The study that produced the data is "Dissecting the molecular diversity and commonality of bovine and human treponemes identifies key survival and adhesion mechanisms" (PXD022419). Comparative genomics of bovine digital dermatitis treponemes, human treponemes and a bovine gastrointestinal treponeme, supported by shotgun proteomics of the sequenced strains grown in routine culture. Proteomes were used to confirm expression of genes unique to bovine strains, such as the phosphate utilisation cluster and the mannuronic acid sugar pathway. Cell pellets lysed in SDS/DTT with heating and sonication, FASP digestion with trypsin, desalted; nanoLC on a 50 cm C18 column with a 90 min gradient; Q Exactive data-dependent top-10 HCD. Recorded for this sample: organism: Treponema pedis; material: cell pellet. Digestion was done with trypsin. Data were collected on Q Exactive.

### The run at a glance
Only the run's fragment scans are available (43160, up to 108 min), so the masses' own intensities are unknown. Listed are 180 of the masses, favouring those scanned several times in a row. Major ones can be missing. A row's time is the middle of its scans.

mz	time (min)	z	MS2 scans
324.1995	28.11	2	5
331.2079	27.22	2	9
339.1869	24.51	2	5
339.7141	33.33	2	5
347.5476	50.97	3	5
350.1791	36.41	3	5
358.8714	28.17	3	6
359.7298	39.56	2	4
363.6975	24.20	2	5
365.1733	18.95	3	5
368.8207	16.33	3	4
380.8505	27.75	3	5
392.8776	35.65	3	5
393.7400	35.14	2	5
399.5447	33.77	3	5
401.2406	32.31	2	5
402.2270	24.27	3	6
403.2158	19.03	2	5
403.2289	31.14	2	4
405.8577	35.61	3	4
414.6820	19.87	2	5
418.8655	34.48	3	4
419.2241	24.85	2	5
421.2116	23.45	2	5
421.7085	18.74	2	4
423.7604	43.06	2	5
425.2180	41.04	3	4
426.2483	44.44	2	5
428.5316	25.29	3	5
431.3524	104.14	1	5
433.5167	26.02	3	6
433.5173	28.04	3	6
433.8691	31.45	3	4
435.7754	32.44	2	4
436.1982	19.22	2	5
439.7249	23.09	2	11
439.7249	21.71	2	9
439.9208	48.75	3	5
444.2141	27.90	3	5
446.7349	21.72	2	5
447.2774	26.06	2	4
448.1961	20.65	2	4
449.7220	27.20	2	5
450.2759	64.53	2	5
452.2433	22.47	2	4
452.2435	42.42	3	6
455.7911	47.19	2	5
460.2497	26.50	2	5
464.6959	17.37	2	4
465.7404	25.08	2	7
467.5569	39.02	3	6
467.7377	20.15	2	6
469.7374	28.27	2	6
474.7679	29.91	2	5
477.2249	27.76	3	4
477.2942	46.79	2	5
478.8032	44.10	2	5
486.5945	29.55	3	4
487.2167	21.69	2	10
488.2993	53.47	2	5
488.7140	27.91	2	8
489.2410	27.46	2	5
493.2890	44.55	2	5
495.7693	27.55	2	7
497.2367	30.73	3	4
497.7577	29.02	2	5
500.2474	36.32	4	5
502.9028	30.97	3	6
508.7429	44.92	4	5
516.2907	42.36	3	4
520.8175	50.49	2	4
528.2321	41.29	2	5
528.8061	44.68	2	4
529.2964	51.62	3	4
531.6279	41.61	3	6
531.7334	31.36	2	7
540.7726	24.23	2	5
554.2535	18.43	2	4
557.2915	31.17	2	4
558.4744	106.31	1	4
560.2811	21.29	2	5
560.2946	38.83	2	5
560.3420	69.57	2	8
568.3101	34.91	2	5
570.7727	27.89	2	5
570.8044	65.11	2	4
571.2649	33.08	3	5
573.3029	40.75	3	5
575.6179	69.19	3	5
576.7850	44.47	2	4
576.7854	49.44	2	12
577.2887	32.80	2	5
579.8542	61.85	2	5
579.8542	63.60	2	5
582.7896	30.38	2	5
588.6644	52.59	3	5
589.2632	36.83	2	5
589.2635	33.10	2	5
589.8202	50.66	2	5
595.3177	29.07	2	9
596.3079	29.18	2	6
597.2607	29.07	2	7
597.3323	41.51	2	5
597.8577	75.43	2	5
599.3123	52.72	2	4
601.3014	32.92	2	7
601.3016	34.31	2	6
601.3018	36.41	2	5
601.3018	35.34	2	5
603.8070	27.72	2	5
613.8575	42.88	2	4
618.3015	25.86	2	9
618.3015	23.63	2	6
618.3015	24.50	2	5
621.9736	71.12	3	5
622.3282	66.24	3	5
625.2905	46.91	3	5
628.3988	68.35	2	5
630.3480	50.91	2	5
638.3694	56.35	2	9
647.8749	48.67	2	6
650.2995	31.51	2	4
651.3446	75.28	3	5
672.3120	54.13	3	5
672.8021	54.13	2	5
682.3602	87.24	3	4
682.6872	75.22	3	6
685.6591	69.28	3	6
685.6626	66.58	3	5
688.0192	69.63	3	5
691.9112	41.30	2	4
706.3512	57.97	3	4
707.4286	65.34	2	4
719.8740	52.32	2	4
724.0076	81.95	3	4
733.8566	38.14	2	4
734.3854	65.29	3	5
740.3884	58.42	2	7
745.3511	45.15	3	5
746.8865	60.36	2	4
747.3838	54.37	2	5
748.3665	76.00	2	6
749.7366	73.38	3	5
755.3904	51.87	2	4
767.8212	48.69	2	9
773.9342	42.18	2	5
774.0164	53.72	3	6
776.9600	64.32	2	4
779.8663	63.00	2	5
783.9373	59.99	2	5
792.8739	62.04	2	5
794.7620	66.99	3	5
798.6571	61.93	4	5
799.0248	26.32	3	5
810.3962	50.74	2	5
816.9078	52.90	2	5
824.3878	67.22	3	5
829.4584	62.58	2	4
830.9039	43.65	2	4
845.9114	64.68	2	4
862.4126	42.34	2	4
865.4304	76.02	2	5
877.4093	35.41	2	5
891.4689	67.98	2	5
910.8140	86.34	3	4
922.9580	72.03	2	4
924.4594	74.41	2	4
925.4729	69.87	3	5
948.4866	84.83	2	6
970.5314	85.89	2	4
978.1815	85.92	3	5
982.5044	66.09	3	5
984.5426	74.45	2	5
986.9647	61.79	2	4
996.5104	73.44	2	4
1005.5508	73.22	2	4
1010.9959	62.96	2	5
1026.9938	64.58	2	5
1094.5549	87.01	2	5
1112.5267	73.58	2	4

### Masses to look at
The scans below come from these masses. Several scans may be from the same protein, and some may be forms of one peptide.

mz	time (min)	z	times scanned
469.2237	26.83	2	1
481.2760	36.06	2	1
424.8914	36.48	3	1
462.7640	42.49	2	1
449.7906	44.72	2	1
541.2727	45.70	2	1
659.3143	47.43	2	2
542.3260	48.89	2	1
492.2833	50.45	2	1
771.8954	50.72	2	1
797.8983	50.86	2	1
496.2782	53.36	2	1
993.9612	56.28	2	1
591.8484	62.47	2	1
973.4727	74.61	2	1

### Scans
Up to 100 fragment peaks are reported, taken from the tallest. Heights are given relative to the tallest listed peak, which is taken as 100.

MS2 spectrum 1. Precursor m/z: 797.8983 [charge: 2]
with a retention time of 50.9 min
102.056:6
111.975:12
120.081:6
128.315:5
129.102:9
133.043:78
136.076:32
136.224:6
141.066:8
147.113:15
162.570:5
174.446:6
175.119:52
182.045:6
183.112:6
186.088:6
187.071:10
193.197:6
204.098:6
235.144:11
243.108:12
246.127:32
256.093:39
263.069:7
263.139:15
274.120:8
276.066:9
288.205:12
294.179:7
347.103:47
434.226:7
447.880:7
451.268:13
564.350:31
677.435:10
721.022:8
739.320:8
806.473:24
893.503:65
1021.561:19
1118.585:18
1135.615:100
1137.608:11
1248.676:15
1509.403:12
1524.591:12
Likeliest peptide: ADC[Carbamidomethyl]LNQSEILYLR
P(correct): 0.99
Protein: shikimate dehydrogenase (NADP(+)) (TPE_2019, S6A145, Treponema pedis)
Peak annotations:
1135.615 → y9
133.043 → imm(C(cam))
893.503 → y7
175.119 → y1
347.103 → b3
136.076 → imm(Y)
246.127 → int(C[Carbamidomethyl]L-CO)
564.350 → y4
806.473 → y6
1021.561 → y8
1118.585 → y9-NH3
1248.676 → y10
451.268 → y3
243.108 → int(NQ)
288.205 → y2
677.435 → y5
187.071 → b2
276.066 → int(DC[Carbamidomethyl])
274.120 → int(C[Carbamidomethyl]L)
102.056 → imm(E)

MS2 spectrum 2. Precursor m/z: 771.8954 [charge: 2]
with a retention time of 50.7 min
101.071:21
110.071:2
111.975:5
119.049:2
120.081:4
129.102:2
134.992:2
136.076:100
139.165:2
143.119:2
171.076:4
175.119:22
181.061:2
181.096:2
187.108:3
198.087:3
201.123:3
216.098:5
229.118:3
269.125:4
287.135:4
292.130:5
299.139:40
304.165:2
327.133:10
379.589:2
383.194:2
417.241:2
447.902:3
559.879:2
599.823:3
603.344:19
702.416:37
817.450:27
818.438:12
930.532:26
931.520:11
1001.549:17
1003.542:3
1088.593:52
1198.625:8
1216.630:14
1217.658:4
Likeliest peptide: YYQSAIDVSVLER
P(correct): 0.99
Protein: Rpn family recombination-promoting nuclease/putative transposase (TPE_2762, S6A9A5, Treponema pedis)
Peak annotations:
136.076 → imm(Y)
1088.593 → y10
299.139 → a2
702.416 → y6
817.450 → y7
930.532 → y8
175.119 → y1
101.071 → imm(Q)
603.344 → y5
1001.549 → y9
1216.630 → y11
327.133 → b2
1198.625 → y11-H2O
216.098 → int(QS)
292.130 → int(YQ)
287.135 → y2-NH3
201.123 → int(ID-CO)
599.823 → y11-H2O^2+
198.087 → int(QS-H2O)
187.108 → int(VS)
229.118 → int(ID)
417.241 → y3
304.165 → y2

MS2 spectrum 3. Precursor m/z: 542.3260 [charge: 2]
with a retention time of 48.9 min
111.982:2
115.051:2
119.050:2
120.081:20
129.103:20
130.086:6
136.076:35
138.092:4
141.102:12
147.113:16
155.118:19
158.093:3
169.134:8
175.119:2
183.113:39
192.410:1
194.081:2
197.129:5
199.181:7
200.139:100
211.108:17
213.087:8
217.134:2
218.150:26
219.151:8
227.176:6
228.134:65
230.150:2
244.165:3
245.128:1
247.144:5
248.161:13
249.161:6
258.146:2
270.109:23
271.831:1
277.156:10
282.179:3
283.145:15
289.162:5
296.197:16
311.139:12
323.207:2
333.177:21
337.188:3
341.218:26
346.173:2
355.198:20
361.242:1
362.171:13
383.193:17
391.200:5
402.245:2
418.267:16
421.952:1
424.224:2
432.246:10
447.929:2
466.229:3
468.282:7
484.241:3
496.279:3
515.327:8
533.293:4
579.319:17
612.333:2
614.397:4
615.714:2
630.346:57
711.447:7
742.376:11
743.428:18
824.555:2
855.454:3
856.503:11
Likeliest peptide: NLLLPDGITK
P(correct): 0.99
Protein: Rpn family recombination-promoting nuclease/putative transposase (TPE_2762, S6A9A5, Treponema pedis)
Peak annotations:
200.139 → a2
228.134 → b2
630.346 → y6
341.218 → b3
270.109 → int(PDG)
129.103 → y1-H2O
743.428 → y7
383.193 → int(LPDG)
211.108 → b2-NH3
418.267 → y4
147.113 → y1
248.161 → y2
213.087 → int(PD)
199.181 → int(LL-CO)
130.086 → y1-NH3
227.176 → int(LL)
533.293 → y5
484.241 → int(PDGIT)
612.333 → y6-H2O
323.207 → b3-H2O
258.146 → y5-H2O^2+
230.150 → y2-H2O
361.242 → y3

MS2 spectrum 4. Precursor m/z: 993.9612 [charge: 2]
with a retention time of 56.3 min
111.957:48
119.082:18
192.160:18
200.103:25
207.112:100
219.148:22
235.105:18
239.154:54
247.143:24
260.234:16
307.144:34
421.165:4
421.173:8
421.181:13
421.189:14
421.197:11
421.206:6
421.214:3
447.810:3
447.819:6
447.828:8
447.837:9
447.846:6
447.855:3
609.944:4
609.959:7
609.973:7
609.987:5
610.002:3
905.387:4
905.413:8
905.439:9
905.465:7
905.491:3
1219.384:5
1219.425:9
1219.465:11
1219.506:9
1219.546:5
Likeliest peptide: SFTQNEFEVLEIENC[Carbamidomethyl]K
P(correct): 0.90
Protein: Phosphoglycerate mutase (TPE_0068, S6A2F1, Treponema pedis)
Peak annotations:
207.112 → a2
307.144 → y2
235.105 → b2
421.189 → y3
905.439 → y7

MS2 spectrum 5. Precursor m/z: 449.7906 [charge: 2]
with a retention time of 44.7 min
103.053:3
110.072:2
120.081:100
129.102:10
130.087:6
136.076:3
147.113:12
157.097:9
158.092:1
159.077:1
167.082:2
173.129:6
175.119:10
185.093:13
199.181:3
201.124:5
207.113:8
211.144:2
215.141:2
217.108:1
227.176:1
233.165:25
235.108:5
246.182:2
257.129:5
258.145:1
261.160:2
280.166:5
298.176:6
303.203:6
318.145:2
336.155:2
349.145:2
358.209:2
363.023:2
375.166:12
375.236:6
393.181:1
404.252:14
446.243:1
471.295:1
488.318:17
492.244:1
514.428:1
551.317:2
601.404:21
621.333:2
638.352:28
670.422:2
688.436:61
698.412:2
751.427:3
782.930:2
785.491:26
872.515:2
Likeliest peptide: IPSILTVR
P(correct): 0.99
Protein: shikimate dehydrogenase (NADP(+)) (TPE_2019, S6A145, Treponema pedis)
Peak annotations:
688.436 → y6
785.491 → y7
601.404 → y5
488.318 → y4
175.119 → y1
298.176 → b3
375.236 → y3
280.166 → b3-H2O
670.422 → y6-H2O
358.209 → y3-NH3
211.144 → b2
471.295 → y4-NH3
158.092 → y1-NH3

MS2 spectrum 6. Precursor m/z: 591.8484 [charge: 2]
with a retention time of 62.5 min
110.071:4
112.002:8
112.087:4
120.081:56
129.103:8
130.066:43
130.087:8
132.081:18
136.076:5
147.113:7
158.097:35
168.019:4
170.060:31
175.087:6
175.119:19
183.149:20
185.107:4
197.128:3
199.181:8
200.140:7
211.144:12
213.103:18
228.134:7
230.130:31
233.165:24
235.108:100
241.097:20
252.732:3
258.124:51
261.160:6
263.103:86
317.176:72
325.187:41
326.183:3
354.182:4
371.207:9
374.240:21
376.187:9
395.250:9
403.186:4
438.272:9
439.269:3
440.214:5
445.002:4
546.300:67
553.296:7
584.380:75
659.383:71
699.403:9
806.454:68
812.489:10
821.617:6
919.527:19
Likeliest peptide: WALLDPINIK
P(correct): 0.99
Protein: shikimate dehydrogenase (NADP(+)) (TPE_2019, S6A145, Treponema pedis)
Peak annotations:
584.380 → y5
258.124 → b2
230.130 → a2
374.240 → y3
812.489 → y7
699.403 → y6
371.207 → b3
130.087 → y1-NH3
129.103 → y1-H2O
147.113 → y1

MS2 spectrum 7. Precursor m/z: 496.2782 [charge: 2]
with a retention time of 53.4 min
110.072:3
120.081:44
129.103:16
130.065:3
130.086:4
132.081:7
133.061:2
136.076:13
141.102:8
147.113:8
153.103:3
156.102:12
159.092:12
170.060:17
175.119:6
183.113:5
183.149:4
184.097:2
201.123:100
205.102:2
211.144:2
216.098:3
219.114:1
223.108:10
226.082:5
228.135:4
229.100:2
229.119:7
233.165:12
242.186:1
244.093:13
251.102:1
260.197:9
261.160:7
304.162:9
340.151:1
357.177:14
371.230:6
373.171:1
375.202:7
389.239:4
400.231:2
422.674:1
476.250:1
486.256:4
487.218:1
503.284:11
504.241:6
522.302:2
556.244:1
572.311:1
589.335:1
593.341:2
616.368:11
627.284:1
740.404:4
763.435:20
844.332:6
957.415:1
Likeliest peptide: DIFLNELK
P(correct): 0.99
Protein: Cyclic nucleotide binding protein (TPE_1935, S6A8T9, Treponema pedis)
Peak annotations:
201.123 → a2
120.081 → imm(F)
763.435 → y6
129.103 → y1-H2O
357.177 → int(LNE)
244.093 → int(NE)
233.165 → int(IF-CO)
616.368 → y5
503.284 → y4
260.197 → y2
147.113 → y1
229.119 → b2
375.202 → int(FLN)
261.160 → int(IF)
371.230 → y3-H2O
226.082 → int(NE-H2O)
228.135 → int(LN)
130.086 → y1-NH3
486.256 → y4-NH3
389.239 → y3
216.098 → int(NE-CO)
242.186 → y2-H2O

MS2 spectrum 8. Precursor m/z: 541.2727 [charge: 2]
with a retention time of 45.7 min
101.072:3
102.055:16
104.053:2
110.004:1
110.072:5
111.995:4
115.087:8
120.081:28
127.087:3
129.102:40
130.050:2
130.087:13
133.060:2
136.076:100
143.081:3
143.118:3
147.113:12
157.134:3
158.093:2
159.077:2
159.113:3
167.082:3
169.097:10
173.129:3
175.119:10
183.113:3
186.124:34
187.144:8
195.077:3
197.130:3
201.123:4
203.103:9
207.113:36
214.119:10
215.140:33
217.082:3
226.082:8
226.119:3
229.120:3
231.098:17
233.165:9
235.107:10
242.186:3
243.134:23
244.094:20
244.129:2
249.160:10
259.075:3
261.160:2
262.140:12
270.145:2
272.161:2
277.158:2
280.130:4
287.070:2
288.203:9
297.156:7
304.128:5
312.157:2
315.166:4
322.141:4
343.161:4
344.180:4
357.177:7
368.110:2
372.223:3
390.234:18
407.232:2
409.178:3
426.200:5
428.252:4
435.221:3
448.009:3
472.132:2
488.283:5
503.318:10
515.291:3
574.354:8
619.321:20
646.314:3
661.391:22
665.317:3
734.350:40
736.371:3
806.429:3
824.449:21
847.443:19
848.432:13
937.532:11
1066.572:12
Likeliest peptide: AYIDMAELR
P(correct): 0.99
Protein: shikimate dehydrogenase (NADP(+)) (TPE_2019, S6A145, Treponema pedis)
Peak annotations:
136.076 → imm(Y)
734.350 → y6
207.113 → a2
619.321 → y5
102.055 → imm(E)
175.119 → y1
235.107 → b2
288.203 → y2
488.283 → y4
104.053 → imm(M)
158.093 → y1-NH3
Likely co-fragmented peptide: IENVTELYSAIKDK, 3+, precursor 541.63. Ions: y1 147.113, b2 243.134, y2 262.140, b3 357.177, y3 390.234, y4 503.318, y5 574.354, y6 661.391, y7 824.449, y8 937.532, y9 1066.572

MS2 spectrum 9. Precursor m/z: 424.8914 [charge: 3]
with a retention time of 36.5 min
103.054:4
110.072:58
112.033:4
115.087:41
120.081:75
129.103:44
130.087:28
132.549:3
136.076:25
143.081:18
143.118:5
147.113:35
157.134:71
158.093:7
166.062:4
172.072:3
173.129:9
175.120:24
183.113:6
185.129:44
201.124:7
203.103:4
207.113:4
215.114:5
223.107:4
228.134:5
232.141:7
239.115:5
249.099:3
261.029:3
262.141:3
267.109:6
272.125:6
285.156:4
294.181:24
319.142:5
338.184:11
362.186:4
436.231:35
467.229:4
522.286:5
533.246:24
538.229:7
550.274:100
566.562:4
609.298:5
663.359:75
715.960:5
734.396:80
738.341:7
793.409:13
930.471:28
Likeliest peptide: AASLHEAAEVFK
P(correct): 0.99
Protein: shikimate dehydrogenase (NADP(+)) (TPE_2019, S6A145, Treponema pedis)
Peak annotations:
120.081 → imm(F)
110.072 → imm(H)
129.103 → y1-H2O
115.087 → a2
147.113 → y1
930.471 → y8
130.087 → y1-NH3
294.181 → y2
143.081 → b2
793.409 → y7
338.184 → int(SLH)
272.125 → int(EAA)
609.298 → b6

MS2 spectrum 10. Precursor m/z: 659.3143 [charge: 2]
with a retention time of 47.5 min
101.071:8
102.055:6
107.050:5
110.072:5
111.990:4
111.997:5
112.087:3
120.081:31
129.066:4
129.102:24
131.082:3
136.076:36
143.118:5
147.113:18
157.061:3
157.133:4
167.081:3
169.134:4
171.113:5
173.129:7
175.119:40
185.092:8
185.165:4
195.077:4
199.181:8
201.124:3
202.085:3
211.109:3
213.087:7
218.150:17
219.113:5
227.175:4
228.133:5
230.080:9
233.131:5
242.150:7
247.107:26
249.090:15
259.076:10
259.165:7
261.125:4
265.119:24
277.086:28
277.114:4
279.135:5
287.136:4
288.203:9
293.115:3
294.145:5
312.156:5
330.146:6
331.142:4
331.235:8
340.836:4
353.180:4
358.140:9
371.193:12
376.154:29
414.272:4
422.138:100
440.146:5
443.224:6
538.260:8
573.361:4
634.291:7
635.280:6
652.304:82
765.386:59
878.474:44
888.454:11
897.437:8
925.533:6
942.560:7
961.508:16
Likeliest peptide: EYM[Oxidation]LINSFER
P(correct): 0.99
Protein: Rpn family recombination-promoting nuclease/putative transposase (TPE_2762, S6A9A5, Treponema pedis)
Peak annotations:
422.138 → b3-H2O
652.304 → y5
765.386 → y6
878.474 → y7
175.119 → y1
136.076 → imm(Y)
120.081 → imm(F)
265.119 → a2
961.508 → y8-CH4SO
199.181 → int(LI-CO)
538.260 → y4
634.291 → y5-H2O
635.280 → y5-NH3
102.055 → a1
440.146 → b3
233.131 → int(M[Oxidation]L-CO)
228.133 → int(IN)
287.136 → y2-NH3
261.125 → int(M[Oxidation]L)
227.175 → int(LI)
112.087 → imm(R-NH3)
293.115 → b2
Likely co-fragmented peptide: M[Oxidation]EVQLQELIAK, 2+, precursor 659.36. Ions: y1 147.113, y2 218.150, b2 277.086, y3 331.235, b3 376.154, y5 573.361, y8 942.560

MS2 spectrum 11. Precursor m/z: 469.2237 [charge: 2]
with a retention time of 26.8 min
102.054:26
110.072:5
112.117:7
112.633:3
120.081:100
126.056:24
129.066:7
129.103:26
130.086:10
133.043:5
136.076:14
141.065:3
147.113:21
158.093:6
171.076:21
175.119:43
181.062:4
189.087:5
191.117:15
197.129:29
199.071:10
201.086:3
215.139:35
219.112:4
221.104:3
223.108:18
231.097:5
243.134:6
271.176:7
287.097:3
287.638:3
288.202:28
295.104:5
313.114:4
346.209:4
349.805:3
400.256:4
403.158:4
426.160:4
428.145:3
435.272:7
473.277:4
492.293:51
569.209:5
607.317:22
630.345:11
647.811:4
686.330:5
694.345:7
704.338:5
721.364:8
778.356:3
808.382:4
Likeliest peptide: ESNDGFIR
P(correct): 0.99
Protein: Rpn family recombination-promoting nuclease/putative transposase (TPE_2762, S6A9A5, Treponema pedis)
Peak annotations:
120.081 → imm(F)
492.293 → y4
175.119 → y1
288.202 → y2
102.054 → a1
607.317 → y5
199.071 → b2-H2O
721.364 → y6
271.176 → y2-NH3
435.272 → y3
158.093 → y1-NH3
704.338 → y6-NH3
189.087 → a2
313.114 → b3-H2O
428.145 → b4-H2O
287.097 → int(NDG)

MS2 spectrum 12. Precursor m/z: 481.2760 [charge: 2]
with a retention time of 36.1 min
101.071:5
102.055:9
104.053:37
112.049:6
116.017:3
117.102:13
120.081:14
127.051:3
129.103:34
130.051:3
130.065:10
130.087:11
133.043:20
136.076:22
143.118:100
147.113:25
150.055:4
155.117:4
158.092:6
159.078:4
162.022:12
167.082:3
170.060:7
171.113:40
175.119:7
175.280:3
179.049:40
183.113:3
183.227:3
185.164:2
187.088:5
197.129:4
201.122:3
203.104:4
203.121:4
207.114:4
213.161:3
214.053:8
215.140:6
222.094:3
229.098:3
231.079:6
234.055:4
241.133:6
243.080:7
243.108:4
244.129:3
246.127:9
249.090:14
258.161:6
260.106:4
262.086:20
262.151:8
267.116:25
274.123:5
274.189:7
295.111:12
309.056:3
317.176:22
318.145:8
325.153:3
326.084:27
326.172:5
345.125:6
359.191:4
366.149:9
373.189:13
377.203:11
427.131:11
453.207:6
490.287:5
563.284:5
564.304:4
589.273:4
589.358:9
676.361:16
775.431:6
Likeliest peptide: VC[Carbamidomethyl]LVLTEK
P(correct): 0.70
Other candidates: other, probability 0.30
Protein: shikimate dehydrogenase (NADP(+)) (TPE_2019, S6A145, Treponema pedis), if the peptide is right
Peak annotations:
129.103 → y1-H2O
147.113 → y1
133.043 → imm(C(cam))
373.189 → b3
377.203 → y3
130.087 → y1-NH3
102.055 → imm(E)
589.358 → y5
490.287 → y4
260.106 → b2
359.191 → y3-H2O

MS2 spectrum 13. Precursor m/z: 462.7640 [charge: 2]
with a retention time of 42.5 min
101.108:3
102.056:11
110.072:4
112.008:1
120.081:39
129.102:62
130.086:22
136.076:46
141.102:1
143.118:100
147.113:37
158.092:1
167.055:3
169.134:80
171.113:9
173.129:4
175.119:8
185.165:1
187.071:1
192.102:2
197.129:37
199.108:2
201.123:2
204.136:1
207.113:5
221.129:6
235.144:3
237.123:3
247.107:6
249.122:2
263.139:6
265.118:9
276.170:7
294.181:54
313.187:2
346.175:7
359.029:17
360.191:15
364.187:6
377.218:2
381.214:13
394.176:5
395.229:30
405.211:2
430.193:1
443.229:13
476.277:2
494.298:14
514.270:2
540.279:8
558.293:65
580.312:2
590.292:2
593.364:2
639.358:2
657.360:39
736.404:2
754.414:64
Likeliest peptide: GLPVYTFK
P(correct): 0.99
Protein: Rpn family recombination-promoting nuclease/putative transposase (TPE_2762, S6A9A5, Treponema pedis)
Peak annotations:
143.118 → a2
169.134 → int(PV-CO)
558.293 → y4
754.414 → y6
129.102 → y1-H2O
294.181 → y2
136.076 → imm(Y)
657.360 → y5
120.081 → imm(F)
197.129 → int(PV)
147.113 → y1
395.229 → y3
130.086 → y1-NH3
360.191 → int(PVY)
171.113 → b2
265.118 → int(YT)
540.279 → y4-H2O
276.170 → y2-H2O
346.175 → int(VYT-H2O)
364.187 → int(VYT)
247.107 → int(YT-H2O)
221.129 → int(TF-CO)
263.139 → int(VY)
235.144 → int(VY-CO)
237.123 → int(YT-CO)
101.108 → imm(K)
736.404 → y6-H2O
377.218 → y3-H2O
249.122 → int(TF)

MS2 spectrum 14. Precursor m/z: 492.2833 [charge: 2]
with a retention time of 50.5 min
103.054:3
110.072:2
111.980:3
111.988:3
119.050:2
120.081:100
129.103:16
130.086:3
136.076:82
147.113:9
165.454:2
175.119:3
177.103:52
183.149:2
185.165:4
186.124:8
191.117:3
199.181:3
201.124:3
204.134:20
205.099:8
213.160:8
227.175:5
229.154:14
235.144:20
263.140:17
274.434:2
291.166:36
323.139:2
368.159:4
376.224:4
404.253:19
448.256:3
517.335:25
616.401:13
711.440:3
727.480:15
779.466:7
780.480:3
Likeliest peptide: GFYVLLSGK
P(correct): 0.99
Protein: Cyclic nucleotide binding protein (TPE_1935, S6A8T9, Treponema pedis)
Peak annotations:
120.081 → imm(F)
136.076 → imm(Y)
177.103 → a2
291.166 → y3
517.335 → y5
204.134 → y2
235.144 → int(YV-CO)
404.253 → y4
263.140 → int(YV)
129.103 → y1-H2O
616.401 → y6
147.113 → y1
213.160 → int(VL)
205.099 → b2
186.124 → y2-H2O
779.466 → y7
227.175 → int(LL)
368.159 → b3
376.224 → int(YVL)
185.165 → int(VL-CO)
130.086 → y1-NH3
201.124 → int(LS)
199.181 → int(LL-CO)

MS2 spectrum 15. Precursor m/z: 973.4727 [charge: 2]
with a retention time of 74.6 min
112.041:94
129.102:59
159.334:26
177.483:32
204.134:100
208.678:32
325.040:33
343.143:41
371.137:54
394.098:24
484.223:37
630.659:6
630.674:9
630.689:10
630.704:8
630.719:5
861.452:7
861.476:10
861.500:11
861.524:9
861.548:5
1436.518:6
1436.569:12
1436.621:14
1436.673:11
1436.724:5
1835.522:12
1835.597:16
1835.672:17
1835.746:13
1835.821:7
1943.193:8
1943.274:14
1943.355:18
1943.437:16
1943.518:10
Likeliest peptide: KM[Oxidation]M[Oxidation]SRDIIIYNTEDGK
P(correct): 0.55
Other candidates: other, probability 0.45
Protein: Uncharacterized protein (TPHV1_30179, A0A0B7GUD0, Treponema phagedenis), if the peptide is right
Peak annotations:
204.134 → y2
129.102 → y1-H2O
1436.724 → y12

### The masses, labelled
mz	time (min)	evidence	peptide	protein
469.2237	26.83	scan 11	ESNDGFIR	Rpn family recombination-promoting nuclease/putative transposase (S6A9A5)
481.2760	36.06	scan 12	VC[Carbamidomethyl]LVLTEK (uncertain)	shikimate dehydrogenase (NADP(+)) (S6A145), if the peptide is right
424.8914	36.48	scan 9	AASLHEAAEVFK	shikimate dehydrogenase (NADP(+)) (S6A145)
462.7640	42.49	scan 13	GLPVYTFK	Rpn family recombination-promoting nuclease/putative transposase (S6A9A5)
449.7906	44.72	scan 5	IPSILTVR	shikimate dehydrogenase (NADP(+)) (S6A145)
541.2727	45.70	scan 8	AYIDMAELR	shikimate dehydrogenase (NADP(+)) (S6A145)
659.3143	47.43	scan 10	EYM[Oxidation]LINSFER	Rpn family recombination-promoting nuclease/putative transposase (S6A9A5)
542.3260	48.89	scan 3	NLLLPDGITK	Rpn family recombination-promoting nuclease/putative transposase (S6A9A5)
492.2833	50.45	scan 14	GFYVLLSGK	Cyclic nucleotide binding protein (S6A8T9)
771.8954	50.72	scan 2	YYQSAIDVSVLER	Rpn family recombination-promoting nuclease/putative transposase (S6A9A5)
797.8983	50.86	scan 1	ADC[Carbamidomethyl]LNQSEILYLR	shikimate dehydrogenase (NADP(+)) (S6A145)
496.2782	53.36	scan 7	DIFLNELK	Cyclic nucleotide binding protein (S6A8T9)
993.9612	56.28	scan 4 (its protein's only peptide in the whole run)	SFTQNEFEVLEIENC[Carbamidomethyl]K	Phosphoglycerate mutase (S6A2F1) (rests on one peptide)
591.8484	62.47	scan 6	WALLDPINIK	shikimate dehydrogenase (NADP(+)) (S6A145)
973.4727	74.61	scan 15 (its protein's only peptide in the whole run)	KM[Oxidation]M[Oxidation]SRDIIIYNTEDGK (uncertain)	Uncharacterized protein (A0A0B7GUD0), if the peptide is right (rests on one peptide)

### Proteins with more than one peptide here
- Scans 1, 5, 6, 8 and 9: 5 peptides of shikimate dehydrogenase (NADP(+)) (TPE_2019, S6A145, Treponema pedis). These scans cover residues 26-47, 55-62, 155-166 and 399-408 of its 497 residues. Scan 12 may belong here too.
- Scans 2, 3, 10, 11 and 13: 5 peptides of Rpn family recombination-promoting nuclease/putative transposase (TPE_2762, S6A9A5, Treponema pedis). These scans cover residues 17-29, 53-60, 68-77, 104-111 and 129-138 of its 204 residues.
- Scans 7 and 14: 2 peptides of Cyclic nucleotide binding protein (TPE_1935, S6A8T9, Treponema pedis). These scans cover residues 9-16 and 56-64 of its 187 residues.